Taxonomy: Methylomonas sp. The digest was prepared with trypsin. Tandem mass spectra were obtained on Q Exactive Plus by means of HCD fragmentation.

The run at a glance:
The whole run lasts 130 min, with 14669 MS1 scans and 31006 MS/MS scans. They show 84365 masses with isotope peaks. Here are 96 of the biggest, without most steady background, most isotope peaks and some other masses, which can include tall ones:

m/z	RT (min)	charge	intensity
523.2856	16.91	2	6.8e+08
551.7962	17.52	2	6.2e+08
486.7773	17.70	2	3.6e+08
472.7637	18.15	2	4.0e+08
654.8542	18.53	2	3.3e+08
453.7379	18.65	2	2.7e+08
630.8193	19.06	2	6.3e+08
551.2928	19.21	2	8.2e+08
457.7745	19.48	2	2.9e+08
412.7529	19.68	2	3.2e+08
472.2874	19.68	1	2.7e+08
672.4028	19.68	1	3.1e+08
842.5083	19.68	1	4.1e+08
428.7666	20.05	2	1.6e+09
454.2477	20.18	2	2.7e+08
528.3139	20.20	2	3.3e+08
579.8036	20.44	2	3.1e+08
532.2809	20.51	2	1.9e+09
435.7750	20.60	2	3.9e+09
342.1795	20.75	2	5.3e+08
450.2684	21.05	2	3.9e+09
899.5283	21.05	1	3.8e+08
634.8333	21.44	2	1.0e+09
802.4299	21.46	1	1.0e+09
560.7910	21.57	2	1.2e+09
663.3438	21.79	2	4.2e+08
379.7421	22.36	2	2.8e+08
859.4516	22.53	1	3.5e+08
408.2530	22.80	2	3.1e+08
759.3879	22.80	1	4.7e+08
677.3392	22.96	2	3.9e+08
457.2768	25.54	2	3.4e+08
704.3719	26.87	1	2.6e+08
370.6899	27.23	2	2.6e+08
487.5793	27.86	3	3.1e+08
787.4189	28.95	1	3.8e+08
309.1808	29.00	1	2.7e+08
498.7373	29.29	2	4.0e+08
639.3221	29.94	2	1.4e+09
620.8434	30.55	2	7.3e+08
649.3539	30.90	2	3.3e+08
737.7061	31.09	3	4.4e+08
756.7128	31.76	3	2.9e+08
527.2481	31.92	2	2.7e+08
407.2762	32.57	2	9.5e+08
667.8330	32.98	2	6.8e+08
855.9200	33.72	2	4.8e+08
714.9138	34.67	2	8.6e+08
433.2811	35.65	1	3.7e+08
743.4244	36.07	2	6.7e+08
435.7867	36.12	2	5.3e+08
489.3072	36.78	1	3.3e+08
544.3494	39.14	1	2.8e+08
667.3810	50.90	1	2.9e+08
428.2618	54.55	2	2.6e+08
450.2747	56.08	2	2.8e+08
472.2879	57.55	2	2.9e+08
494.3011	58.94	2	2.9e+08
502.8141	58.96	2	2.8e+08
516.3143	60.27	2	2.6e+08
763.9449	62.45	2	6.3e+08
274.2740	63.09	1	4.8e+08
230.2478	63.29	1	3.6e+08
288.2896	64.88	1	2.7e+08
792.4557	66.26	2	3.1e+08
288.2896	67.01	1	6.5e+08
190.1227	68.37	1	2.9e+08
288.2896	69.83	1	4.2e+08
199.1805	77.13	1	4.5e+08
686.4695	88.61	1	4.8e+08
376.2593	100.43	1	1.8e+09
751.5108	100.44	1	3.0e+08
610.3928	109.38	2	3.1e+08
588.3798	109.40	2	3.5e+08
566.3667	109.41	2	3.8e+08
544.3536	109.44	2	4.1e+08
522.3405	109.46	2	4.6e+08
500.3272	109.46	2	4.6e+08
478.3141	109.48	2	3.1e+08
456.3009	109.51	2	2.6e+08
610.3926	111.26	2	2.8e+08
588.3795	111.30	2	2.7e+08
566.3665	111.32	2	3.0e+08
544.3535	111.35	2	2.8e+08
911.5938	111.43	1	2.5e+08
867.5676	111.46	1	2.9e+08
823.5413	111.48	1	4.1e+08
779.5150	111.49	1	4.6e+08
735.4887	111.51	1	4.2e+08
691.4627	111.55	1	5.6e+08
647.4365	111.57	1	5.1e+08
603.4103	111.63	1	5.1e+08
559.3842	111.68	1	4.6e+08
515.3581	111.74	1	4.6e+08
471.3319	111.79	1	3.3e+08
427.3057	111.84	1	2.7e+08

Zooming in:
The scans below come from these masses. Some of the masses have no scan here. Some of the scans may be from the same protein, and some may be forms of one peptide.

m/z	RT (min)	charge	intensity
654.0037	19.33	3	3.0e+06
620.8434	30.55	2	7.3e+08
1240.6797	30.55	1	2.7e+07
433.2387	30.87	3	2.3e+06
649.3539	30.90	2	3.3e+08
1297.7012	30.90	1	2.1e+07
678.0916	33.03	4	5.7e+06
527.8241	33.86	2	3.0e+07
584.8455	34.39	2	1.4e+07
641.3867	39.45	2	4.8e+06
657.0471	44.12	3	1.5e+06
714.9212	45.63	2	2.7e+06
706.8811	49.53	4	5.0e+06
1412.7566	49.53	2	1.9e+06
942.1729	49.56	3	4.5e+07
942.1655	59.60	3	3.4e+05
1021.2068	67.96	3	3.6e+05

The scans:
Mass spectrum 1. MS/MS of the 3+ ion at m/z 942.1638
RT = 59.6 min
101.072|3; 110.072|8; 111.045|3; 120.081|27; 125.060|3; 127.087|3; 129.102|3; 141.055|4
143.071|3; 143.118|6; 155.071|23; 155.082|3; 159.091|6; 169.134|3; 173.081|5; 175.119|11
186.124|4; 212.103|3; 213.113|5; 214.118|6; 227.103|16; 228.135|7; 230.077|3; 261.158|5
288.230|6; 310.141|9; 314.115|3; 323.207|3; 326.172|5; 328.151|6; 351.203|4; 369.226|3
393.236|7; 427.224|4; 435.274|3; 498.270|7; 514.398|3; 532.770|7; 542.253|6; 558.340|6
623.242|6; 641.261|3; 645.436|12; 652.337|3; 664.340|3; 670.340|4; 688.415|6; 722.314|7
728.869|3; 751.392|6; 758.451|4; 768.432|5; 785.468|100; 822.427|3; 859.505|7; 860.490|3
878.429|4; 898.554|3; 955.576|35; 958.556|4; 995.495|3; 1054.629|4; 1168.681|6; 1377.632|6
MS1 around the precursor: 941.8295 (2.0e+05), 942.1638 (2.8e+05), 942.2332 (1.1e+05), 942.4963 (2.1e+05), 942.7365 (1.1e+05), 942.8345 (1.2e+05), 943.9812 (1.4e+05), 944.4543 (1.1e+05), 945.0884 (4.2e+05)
Assigned peaks: 101.072 (a2); 120.081 (imm F); 127.087 (int. PG-28); 155.082 (int. PG); 159.091 (imm W); 175.119 (y1); 186.124 (int. NV-28); 214.118 (int. NV); 227.103 (int. PE); 228.135 (int. LN); 261.158 (int. FL); 310.141 (int. PET-18); 326.172 (int. PEV); 328.151 (int. PET); 351.203 (int. PGPV); 393.236 (y7^2); 435.274 (y3); 498.270 (int. PGPVF); 670.340 (int. PETVDK); 688.415 (y6); 758.451 (y14^2); 768.432 (y7-17); 785.468 (y7); 898.554 (y8); 955.576 (y9); 1054.629 (y10); 1168.681 (y11)
Candidate peptides:
  AGWPETVDKPEVSFLNVGIPGPVFIR (90%)

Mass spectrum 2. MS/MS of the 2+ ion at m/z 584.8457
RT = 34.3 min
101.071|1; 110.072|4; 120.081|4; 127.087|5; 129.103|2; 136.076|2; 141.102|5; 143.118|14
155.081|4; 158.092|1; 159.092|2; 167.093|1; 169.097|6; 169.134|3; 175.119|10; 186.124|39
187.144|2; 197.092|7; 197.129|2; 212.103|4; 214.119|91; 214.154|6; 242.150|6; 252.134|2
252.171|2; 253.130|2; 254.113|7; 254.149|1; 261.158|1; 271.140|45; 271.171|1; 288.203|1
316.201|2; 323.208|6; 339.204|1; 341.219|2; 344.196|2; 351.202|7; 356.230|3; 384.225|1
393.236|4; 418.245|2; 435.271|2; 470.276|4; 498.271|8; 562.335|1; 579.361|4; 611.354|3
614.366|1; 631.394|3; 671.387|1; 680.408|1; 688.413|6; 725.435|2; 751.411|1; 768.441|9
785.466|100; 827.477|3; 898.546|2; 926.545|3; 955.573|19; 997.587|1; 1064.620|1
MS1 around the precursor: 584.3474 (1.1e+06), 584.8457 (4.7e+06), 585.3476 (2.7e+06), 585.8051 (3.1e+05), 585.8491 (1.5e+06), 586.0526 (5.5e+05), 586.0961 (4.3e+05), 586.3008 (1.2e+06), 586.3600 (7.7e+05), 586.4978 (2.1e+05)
Compared with scan 1, the neutral mass is about 1655.79 Da lighter. The peaks in common include scan 1's y1, y3, y6, y7, y7^2, y8 and y9.
Assigned peaks: 120.081 (imm F); 127.087 (int. PG-28); 155.081 (int. PG); 158.092 (y1-17); 169.134 (int. PV-28); 175.119 (y1); 186.124 (a2); 197.092 (b2-17); 197.129 (int. PV); 214.119 (b2); 252.134 (int. PGP); 253.130 (b3-18); 254.113 (b3-17); 254.149 (int. GPV); 261.158 (int. FI); 271.140 (b3); 288.203 (y2); 316.201 (y5^2); 344.196 (int. PVF); 351.202 (int. PGPV); 356.230 (a4); 384.225 (b4); 393.236 (y7^2); 418.245 (y3-17); 435.271 (y3); 498.271 (int. PGPVF); 611.354 (int. PGPVFI); 614.366 (y5-17); 631.394 (y5); 671.387 (y6-17); 688.413 (y6); 768.441 (y7-17); 785.466 (y7); 898.546 (y8); 955.573 (y9)
Candidate peptides:
  NVGIPGPVFIR (99%)

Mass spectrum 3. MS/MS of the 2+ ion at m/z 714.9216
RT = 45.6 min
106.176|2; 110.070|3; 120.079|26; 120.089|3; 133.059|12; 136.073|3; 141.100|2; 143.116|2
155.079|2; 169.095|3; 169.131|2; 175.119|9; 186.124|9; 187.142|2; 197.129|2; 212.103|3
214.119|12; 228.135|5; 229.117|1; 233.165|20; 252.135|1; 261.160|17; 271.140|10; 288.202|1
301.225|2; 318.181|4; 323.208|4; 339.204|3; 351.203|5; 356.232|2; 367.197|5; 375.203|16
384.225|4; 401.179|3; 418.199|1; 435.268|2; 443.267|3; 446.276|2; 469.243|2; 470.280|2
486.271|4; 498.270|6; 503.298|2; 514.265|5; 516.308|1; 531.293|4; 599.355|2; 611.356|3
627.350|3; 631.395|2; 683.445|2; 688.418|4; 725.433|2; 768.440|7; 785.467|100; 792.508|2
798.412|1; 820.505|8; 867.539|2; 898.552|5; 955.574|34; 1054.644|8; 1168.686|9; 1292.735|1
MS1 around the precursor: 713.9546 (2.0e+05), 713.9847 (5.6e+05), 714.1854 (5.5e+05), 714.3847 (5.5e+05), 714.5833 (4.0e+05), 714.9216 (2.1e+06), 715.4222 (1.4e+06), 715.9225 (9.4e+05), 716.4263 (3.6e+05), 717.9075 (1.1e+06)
Compared with scan 2, this peptide measures about 260.15 Da heavier. Recurring here: scan 2's y1, y2, y3, y5, y6, y7, y8 and y9. Moved by the same mass: scan 2's b3 to 531.293 (b5 here).
Assigned peaks: 120.079 (imm F); 175.119 (y1); 186.124 (int. NV-28); 197.129 (int. PV); 214.119 (int. NV); 228.135 (int. LN); 233.165 (a2); 252.135 (int. PGP); 261.160 (b2); 271.140 (int. NVG); 288.202 (y2); 351.203 (int. PGPV); 375.203 (b3); 384.225 (int. LNVG); 435.268 (y3); 498.270 (int. PGPVF); 503.298 (a5); 514.265 (b5-17); 531.293 (b5); 611.356 (int. PGPVFI); 627.350 (b6-17); 631.395 (y5); 688.418 (y6); 768.440 (y7-17); 785.467 (y7); 898.552 (y8); 955.574 (y9); 1054.644 (y10); 1168.686 (y11)
Candidate peptides:
  FLNVGIPGPVFIR (99%)

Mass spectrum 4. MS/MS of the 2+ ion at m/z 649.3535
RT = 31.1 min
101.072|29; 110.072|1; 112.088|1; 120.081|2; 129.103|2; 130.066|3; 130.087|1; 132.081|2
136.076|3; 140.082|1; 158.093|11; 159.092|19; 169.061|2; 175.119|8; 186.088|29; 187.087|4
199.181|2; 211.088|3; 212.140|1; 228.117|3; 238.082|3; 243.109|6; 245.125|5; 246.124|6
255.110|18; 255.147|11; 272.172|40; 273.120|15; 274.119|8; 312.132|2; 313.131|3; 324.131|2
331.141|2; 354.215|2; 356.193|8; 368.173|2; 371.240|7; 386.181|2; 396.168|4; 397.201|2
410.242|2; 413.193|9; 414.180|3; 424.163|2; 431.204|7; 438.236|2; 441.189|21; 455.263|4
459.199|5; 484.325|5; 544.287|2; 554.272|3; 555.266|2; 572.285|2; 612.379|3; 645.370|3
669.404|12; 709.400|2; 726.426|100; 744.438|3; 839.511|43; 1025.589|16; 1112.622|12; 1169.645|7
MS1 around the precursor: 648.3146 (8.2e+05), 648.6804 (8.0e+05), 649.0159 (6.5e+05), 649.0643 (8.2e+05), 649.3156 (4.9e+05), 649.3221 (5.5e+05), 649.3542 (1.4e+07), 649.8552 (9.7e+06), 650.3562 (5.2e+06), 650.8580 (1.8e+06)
Assigned peaks: 101.072 (a1); 112.088 (imm R-17); 158.093 (a2); 159.092 (imm W); 175.119 (y1); 186.088 (b2); 243.109 (int. GGQ); 245.125 (a3); 246.124 (int. SW-28); 255.110 (b3-18); 255.147 (y2-17); 272.172 (y2); 273.120 (b3); 274.119 (int. SW); 313.131 (int. GSW-18); 331.141 (int. GSW); 354.215 (y3-17); 356.193 (int. IGGQ); 371.240 (y3); 431.204 (a4); 441.189 (b4-18); 459.199 (b4); 484.325 (y4); 544.287 (a5); 554.272 (b5-18); 572.285 (b5); 612.379 (y5); 669.404 (y6); 709.400 (y7-17); 726.426 (y7); 839.511 (y8); 1025.589 (y9); 1112.622 (y10); 1169.645 (y11)
Candidate peptides:
  (+57.02)-AGSWIGGQLVPR (85%)

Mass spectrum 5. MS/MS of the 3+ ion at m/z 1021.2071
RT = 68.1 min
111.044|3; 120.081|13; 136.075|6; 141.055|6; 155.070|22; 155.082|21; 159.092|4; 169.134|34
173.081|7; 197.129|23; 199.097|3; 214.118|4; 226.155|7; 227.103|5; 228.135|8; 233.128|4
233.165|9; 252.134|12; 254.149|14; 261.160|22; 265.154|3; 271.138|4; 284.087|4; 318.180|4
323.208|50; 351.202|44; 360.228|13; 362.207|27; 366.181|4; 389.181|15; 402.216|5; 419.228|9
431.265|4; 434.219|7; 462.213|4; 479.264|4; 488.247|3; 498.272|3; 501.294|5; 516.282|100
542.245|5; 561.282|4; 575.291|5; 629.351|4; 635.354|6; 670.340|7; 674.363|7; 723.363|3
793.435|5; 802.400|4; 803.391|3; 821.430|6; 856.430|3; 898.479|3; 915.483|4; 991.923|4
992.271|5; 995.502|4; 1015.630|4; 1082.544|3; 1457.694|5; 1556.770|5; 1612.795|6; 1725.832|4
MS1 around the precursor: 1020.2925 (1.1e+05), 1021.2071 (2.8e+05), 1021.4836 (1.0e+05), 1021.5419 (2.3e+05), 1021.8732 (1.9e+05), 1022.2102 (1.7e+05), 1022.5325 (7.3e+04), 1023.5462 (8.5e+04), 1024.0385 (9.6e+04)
Assigned peaks: 120.081 (imm F); 159.092 (imm W); 233.165 (a2); 252.134 (int. PGP); 254.149 (int. GPV); 261.160 (b2); 265.154 (y2); 271.138 (int. NVG); 318.180 (int. VFA); 351.202 (int. PGPV); 360.228 (b3); 362.207 (y3); 419.228 (y4); 431.265 (int. LVFA); 462.213 (int. FAGW); 516.282 (y5); 542.245 (int. PETVD); 635.354 (b6); 670.340 (int. PETVDK); 793.435 (a7); 821.430 (b7)
Candidate peptides:
  FLVFAGWPETVDKPEVSFLNVGIPGPVF (90%)

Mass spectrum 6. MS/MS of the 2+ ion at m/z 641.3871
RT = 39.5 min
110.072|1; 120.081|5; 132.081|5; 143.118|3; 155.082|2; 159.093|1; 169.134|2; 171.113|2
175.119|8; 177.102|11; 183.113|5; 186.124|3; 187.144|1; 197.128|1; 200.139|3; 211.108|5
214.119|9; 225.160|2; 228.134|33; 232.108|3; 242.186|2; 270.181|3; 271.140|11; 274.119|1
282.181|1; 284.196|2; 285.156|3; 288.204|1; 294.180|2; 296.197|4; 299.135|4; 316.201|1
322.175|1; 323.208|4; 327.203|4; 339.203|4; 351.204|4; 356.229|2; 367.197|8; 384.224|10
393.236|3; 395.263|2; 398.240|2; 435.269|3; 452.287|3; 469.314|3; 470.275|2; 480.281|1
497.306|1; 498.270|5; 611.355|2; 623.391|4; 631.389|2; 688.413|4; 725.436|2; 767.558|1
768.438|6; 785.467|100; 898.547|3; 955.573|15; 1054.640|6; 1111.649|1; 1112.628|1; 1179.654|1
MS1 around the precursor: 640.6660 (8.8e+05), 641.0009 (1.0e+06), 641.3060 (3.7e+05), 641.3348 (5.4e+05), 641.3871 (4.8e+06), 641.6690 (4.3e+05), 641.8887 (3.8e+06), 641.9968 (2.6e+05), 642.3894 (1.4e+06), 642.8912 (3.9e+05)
Compared with scan 2, the neutral mass is about 113.08 Da heavier. Shared peaks include scan 2's y2, y3, y5, y6, y7, y7^2, y8 and y9. Shifted by that mass: scan 2's b2 to 327.203 (b3 here), b3 to 384.224 (b4 here), b4 to 497.306 (b5 here).
Assigned peaks: 120.081 (imm F); 143.118 (int. GI-28); 155.082 (int. PG); 169.134 (int. PV-28); 171.113 (int. GI); 175.119 (y1); 186.124 (int. NV-28); 197.128 (int. PV); 200.139 (a2); 211.108 (b2-17); 214.119 (int. NV); 228.134 (b2); 270.181 (int. VGI); 271.140 (int. NVG); 288.204 (y2); 327.203 (b3); 351.204 (int. PGPV); 356.229 (a4); 367.197 (b4-17); 384.224 (b4); 393.236 (y7^2); 435.269 (y3); 469.314 (a5); 480.281 (b5-17); 497.306 (b5); 498.270 (int. PGPVF); 611.355 (int. PGPVFI); 631.389 (y5); 688.413 (y6); 768.438 (y7-17); 785.467 (y7); 898.547 (y8); 955.573 (y9); 1054.640 (y10)
Candidate peptides:
  LNVGIPGPVFIR (99%)

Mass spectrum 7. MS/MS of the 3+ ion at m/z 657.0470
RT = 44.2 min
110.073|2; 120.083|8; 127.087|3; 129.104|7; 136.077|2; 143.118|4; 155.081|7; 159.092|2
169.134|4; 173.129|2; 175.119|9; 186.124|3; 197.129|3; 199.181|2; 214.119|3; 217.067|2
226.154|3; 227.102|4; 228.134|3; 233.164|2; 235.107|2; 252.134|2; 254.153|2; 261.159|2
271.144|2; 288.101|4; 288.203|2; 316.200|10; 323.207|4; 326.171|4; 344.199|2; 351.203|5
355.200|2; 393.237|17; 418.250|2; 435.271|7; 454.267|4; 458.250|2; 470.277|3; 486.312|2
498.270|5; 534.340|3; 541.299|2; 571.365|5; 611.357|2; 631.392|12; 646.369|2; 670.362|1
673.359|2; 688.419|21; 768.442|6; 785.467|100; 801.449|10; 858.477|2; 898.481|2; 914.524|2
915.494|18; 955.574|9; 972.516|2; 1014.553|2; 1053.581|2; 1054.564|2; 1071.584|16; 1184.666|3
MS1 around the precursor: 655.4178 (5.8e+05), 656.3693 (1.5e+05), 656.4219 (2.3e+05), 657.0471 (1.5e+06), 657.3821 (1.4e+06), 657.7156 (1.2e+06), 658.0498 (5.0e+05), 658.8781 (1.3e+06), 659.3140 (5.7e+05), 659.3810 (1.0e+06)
Compared with scan 3, this peptide measures about 540.29 Da heavier. Recurring here: that scan's y1, y2, y3, y5, y6, y7 and y9. Moved by the same mass: scan 3's b2 to 801.449 (b7 here), b3 to 915.494 (b8 here), b5 to 1071.584 (b10 here).
Assigned peaks: 120.083 (imm F); 127.087 (int. PG-28); 155.081 (int. PG); 169.134 (int. PV-28); 175.119 (y1); 186.124 (int. NV-28); 197.129 (int. PV); 214.119 (int. NV); 226.154 (b2); 227.102 (int. PE); 228.134 (int. LN); 233.164 (int. FL-28); 235.107 (int. SF); 252.134 (int. PGP); 261.159 (int. FL); 288.203 (y2); 316.200 (y5^2); 326.171 (int. PEV); 344.199 (int. PVF); 351.203 (int. PGPV); 355.200 (b3); 393.237 (y7^2); 418.250 (y3-17); 435.271 (y3); 454.267 (b4); 458.250 (b8^2); 498.270 (int. PGPVF); 534.340 (y4); 541.299 (b5); 611.357 (int. PGPVFI); 631.392 (y5); 670.362 (b6-18); 673.359 (int. PEVSFL); 688.419 (y6); 768.442 (y7-17); 785.467 (y7); 801.449 (b7); 915.494 (b8); 955.574 (y9); 1014.553 (b9); 1053.581 (b10-18); 1054.564 (b10-17); 1071.584 (b10); 1184.666 (b11)
Candidate peptides:
  KPEVSFLNVGIPGPVFIR (99%)

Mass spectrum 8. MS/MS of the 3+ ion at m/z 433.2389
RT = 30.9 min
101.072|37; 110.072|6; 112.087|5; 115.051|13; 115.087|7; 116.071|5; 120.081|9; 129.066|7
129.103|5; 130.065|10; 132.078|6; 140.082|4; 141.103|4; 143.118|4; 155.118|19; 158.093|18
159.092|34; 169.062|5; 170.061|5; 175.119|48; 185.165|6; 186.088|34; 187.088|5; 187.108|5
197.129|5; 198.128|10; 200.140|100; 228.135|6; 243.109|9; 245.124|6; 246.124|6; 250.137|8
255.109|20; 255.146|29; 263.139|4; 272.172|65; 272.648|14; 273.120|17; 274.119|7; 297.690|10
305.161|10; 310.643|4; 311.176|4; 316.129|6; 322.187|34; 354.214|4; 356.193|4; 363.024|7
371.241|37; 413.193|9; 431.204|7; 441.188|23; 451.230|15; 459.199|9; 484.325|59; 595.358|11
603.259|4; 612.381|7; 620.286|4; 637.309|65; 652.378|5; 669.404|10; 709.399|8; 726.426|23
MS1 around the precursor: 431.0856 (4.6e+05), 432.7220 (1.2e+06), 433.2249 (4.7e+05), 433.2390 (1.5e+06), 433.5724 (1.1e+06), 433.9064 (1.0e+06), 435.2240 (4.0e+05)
The same neutral mass as scan 4, in a different charge state and at about the same time. Recurring here: scan 4's b4, y1, y2, y3, y4, y5, y6 and y7.
Assigned peaks: 101.072 (a1); 112.087 (imm R-17); 115.051 (int. GG); 129.066 (b1); 158.093 (a2); 159.092 (imm W); 175.119 (y1); 186.088 (b2); 197.129 (int. VP); 228.135 (int. IGG); 243.109 (int. GGQ); 245.124 (a3); 246.124 (int. SW-28); 255.109 (b3-18); 255.146 (y2-17); 272.172 (y2); 273.120 (b3); 274.119 (int. SW); 354.214 (y3-17); 356.193 (int. IGGQ); 371.241 (y3); 431.204 (a4); 441.188 (b4-18); 459.199 (b4); 484.325 (y4); 595.358 (y5-17); 612.381 (y5); 652.378 (y6-17); 669.404 (y6); 709.399 (y7-17); 726.426 (y7)
Candidate peptides:
  (+57.02)-AGSWIGGQLVPR (90%)

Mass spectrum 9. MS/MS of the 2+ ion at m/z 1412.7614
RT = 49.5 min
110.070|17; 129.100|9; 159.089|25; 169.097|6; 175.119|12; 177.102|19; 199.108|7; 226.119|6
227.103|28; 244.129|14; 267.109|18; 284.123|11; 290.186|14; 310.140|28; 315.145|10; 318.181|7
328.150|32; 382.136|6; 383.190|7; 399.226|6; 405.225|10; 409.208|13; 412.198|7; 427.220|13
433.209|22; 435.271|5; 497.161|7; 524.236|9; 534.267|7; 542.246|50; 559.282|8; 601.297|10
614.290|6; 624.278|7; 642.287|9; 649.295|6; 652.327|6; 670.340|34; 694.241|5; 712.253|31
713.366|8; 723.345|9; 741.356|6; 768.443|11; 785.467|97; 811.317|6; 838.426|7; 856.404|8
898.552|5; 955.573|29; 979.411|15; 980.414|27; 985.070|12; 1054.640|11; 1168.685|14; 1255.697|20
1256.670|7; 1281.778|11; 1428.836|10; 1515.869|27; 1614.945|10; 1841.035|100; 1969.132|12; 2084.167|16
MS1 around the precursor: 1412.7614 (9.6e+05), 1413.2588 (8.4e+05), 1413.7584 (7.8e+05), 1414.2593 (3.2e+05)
The same neutral mass as scan 1, in a different charge state, but 10 min earlier. Recurring here: scan 1's y1, y3, y7, y8, y9, y10 and y11.
Assigned peaks: 159.089 (imm W); 175.119 (y1); 199.108 (int. PE-28); 227.103 (int. PE); 244.129 (int. DK); 310.140 (int. PET-18); 315.145 (b3); 328.150 (int. PET); 412.198 (b4); 427.220 (int. PETV); 435.271 (y3); 542.246 (int. PETVD); 614.290 (a6); 624.278 (b6-18); 642.287 (b6); 670.340 (int. PETVDK); 713.366 (a7); 723.345 (b7-18); 741.356 (b7); 768.443 (y7-17); 785.467 (y7); 898.552 (y8); 955.573 (y9); 985.070 (y18^2); 1054.640 (y10); 1168.685 (y11); 1255.697 (y23^2); 1281.778 (y12); 1428.836 (y13); 1515.869 (y14); 1614.945 (y15); 1841.035 (y17); 1969.132 (y18); 2084.167 (y19)
Candidate peptides:
  AGWPETVDKPEVSFLNVGIPGPVFIR (99%)

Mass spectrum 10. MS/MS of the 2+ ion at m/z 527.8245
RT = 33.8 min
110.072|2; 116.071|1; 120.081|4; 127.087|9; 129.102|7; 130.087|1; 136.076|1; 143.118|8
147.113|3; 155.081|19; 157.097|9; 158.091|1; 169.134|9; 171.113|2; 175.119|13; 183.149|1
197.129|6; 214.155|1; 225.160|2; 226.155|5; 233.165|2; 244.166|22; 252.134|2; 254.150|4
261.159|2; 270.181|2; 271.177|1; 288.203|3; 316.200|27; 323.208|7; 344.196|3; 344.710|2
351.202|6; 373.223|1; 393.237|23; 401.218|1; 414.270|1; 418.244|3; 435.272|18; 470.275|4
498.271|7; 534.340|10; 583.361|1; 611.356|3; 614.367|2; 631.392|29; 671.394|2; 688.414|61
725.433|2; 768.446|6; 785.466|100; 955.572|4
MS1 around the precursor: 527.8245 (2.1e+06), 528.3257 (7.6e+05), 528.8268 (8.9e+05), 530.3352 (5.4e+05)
Relative to scan 2, this peptide measures about 114.04 Da lighter. Recurring here: scan 2's y2, y3, y5, y5^2, y6, y7, y7^2 and y9. Shifted by that mass: scan 2's b3 to 157.097 (b2 here), b4 to 270.181 (b3 here).
Assigned peaks: 120.081 (imm F); 127.087 (int. PG-28); 129.102 (a2); 143.118 (int. GI-28); 155.081 (int. PG); 157.097 (b2); 158.091 (y1-17); 169.134 (int. PV-28); 171.113 (int. GI); 175.119 (y1); 197.129 (int. PV); 233.165 (int. FI-28); 252.134 (int. PGP); 254.150 (int. GPV); 261.159 (int. FI); 270.181 (b3); 271.177 (y2-17); 288.203 (y2); 316.200 (y5^2); 344.196 (int. PVF); 344.710 (y6^2); 351.202 (int. PGPV); 393.237 (y7^2); 401.218 (int. GPVF); 418.244 (y3-17); 435.272 (y3); 498.271 (int. PGPVF); 534.340 (y4); 611.356 (int. PGPVFI); 614.367 (y5-17); 631.392 (y5); 688.414 (y6); 768.446 (y7-17); 785.466 (y7); 955.572 (y9)
Candidate peptides:
  VGIPGPVFIR (99%)

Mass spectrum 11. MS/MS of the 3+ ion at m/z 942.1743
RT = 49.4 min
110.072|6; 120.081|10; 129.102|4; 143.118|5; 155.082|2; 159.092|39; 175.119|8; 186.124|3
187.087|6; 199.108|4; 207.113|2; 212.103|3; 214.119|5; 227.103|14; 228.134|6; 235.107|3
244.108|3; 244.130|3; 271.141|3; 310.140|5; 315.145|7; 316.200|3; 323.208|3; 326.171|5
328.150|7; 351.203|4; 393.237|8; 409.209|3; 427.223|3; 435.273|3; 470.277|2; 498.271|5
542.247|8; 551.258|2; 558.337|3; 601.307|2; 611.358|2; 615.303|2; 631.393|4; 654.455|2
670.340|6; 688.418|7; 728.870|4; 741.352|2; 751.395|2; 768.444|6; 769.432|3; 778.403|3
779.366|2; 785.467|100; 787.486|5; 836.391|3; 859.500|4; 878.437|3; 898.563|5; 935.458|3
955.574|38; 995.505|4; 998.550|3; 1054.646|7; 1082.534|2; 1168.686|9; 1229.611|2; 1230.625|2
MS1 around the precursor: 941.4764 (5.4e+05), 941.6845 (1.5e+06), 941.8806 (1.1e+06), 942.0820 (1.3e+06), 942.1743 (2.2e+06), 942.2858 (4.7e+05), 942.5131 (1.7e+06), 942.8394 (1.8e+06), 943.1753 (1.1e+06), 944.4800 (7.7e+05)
Same neutral mass as scan 9, in a different charge state and at about the same time. The peaks in common include that scan's b3, b7, y1, y3, y7, y9, y10 and y11.
Assigned peaks: 120.081 (imm F); 155.082 (int. PG); 159.092 (imm W); 175.119 (y1); 186.124 (int. NV-28); 199.108 (int. PE-28); 207.113 (int. SF-28); 214.119 (int. NV); 227.103 (int. PE); 228.134 (int. LN); 235.107 (int. SF); 244.108 (int. GW); 244.130 (int. DK); 271.141 (int. NVG); 310.140 (int. PET-18); 315.145 (b3); 316.200 (y5^2); 326.171 (int. PEV); 328.150 (int. PET); 351.203 (int. PGPV); 393.237 (y7^2); 435.273 (y3); 498.271 (int. PGPVF); 542.247 (int. PETVD); 611.358 (int. PGPVFI); 631.393 (y5); 670.340 (int. PETVDK); 688.418 (y6); 741.352 (b7); 768.444 (y7-17); 785.467 (y7); 955.574 (y9); 1054.646 (y10); 1168.686 (y11)
Candidate peptides:
  AGWPETVDKPEVSFLNVGIPGPVFIR (90%)

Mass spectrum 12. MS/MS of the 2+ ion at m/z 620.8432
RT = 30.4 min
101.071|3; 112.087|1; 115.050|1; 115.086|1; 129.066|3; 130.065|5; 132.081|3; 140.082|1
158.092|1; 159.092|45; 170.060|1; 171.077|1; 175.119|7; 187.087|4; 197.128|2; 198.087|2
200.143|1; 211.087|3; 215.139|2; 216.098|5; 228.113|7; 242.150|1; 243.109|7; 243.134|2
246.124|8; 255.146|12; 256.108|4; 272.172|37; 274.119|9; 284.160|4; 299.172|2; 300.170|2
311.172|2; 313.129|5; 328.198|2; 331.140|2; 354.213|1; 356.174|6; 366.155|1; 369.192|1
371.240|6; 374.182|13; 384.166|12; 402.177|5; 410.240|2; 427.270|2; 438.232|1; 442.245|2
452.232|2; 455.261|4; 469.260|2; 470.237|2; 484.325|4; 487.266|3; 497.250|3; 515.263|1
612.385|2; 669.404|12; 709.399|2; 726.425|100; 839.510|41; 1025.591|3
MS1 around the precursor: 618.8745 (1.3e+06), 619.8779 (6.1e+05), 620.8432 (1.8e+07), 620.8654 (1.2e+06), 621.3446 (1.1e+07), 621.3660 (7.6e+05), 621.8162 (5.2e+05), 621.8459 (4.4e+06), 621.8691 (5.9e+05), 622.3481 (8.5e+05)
Relative to scan 4, this peptide measures about 57.02 Da lighter. The peaks in common include that scan's y2, y3, y4, y5, y6, y7, y8 and y9. Shifted by that mass: that scan's b2 to 129.066, b3 to 216.098, b4 to 402.177, b5 to 515.263.
Assigned peaks: 101.071 (a2); 112.087 (imm R-17); 115.050 (int. GG); 129.066 (b2); 158.092 (y1-17); 159.092 (imm W); 175.119 (y1); 197.128 (int. VP); 198.087 (b3-18); 216.098 (b3); 242.150 (int. QL); 243.109 (int. GGQ); 246.124 (int. SW-28); 255.146 (y2-17); 256.108 (int. SW-18); 272.172 (y2); 274.119 (int. SW); 299.172 (int. GQL); 300.170 (int. WI); 313.129 (int. GSW-18); 331.140 (int. GSW); 354.213 (y3-17); 371.240 (y3); 374.182 (a4); 384.166 (b4-18); 402.177 (b4); 484.325 (y4); 487.266 (a5); 497.250 (b5-18); 515.263 (b5); 612.385 (y5); 669.404 (y6); 709.399 (y7-17); 726.425 (y7); 839.510 (y8); 1025.591 (y9)
Candidate peptides:
  AGSWIGGQLVPR (99%)

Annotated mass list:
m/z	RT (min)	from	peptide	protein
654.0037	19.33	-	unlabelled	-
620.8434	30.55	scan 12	AGSWIGGQLVPR	Methane monooxygenase/ammonia monooxygenase subunit B (A0A291IPR5)
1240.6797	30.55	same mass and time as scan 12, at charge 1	AGSWIGGQLVPR	Methane monooxygenase/ammonia monooxygenase subunit B (A0A291IPR5)
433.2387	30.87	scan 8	(+57.02)-AGSWIGGQLVPR	Methane monooxygenase/ammonia monooxygenase subunit B (A0A291IPR5)
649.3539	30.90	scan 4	(+57.02)-AGSWIGGQLVPR	Methane monooxygenase/ammonia monooxygenase subunit B (A0A291IPR5)
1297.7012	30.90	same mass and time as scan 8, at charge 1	(+57.02)-AGSWIGGQLVPR	Methane monooxygenase/ammonia monooxygenase subunit B (A0A291IPR5)
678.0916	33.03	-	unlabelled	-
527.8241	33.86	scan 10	VGIPGPVFIR	Methane monooxygenase/ammonia monooxygenase subunit B (A0A291IPR5)
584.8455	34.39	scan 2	NVGIPGPVFIR	Methane monooxygenase/ammonia monooxygenase subunit B (A0A291IPR5)
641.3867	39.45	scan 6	LNVGIPGPVFIR	Methane monooxygenase/ammonia monooxygenase subunit B (A0A291IPR5)
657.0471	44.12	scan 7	KPEVSFLNVGIPGPVFIR	Methane monooxygenase/ammonia monooxygenase subunit B (A0A291IPR5)
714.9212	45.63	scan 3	FLNVGIPGPVFIR	Methane monooxygenase/ammonia monooxygenase subunit B (A0A291IPR5)
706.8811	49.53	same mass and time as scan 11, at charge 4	AGWPETVDKPEVSFLNVGIPGPVFIR	Methane monooxygenase/ammonia monooxygenase subunit B (A0A291IPR5)
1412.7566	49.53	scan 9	AGWPETVDKPEVSFLNVGIPGPVFIR	Methane monooxygenase/ammonia monooxygenase subunit B (A0A291IPR5)
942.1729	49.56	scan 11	AGWPETVDKPEVSFLNVGIPGPVFIR	Methane monooxygenase/ammonia monooxygenase subunit B (A0A291IPR5)
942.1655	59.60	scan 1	AGWPETVDKPEVSFLNVGIPGPVFIR	Methane monooxygenase/ammonia monooxygenase subunit B (A0A291IPR5)
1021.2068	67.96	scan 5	FLVFAGWPETVDKPEVSFLNVGIPGPVF	Methane monooxygenase/ammonia monooxygenase subunit B (A0A291IPR5)

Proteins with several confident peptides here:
- Scans 1, 2, 3, 4, 5, 6, 7, 8, 9, 10, 11 and 12: 8 peptides of Methane monooxygenase/ammonia monooxygenase subunit B (A1356_09490, A0A291IPR5, Methylomonas koyamae). These scans cover residues 71-112 of its 414 residues.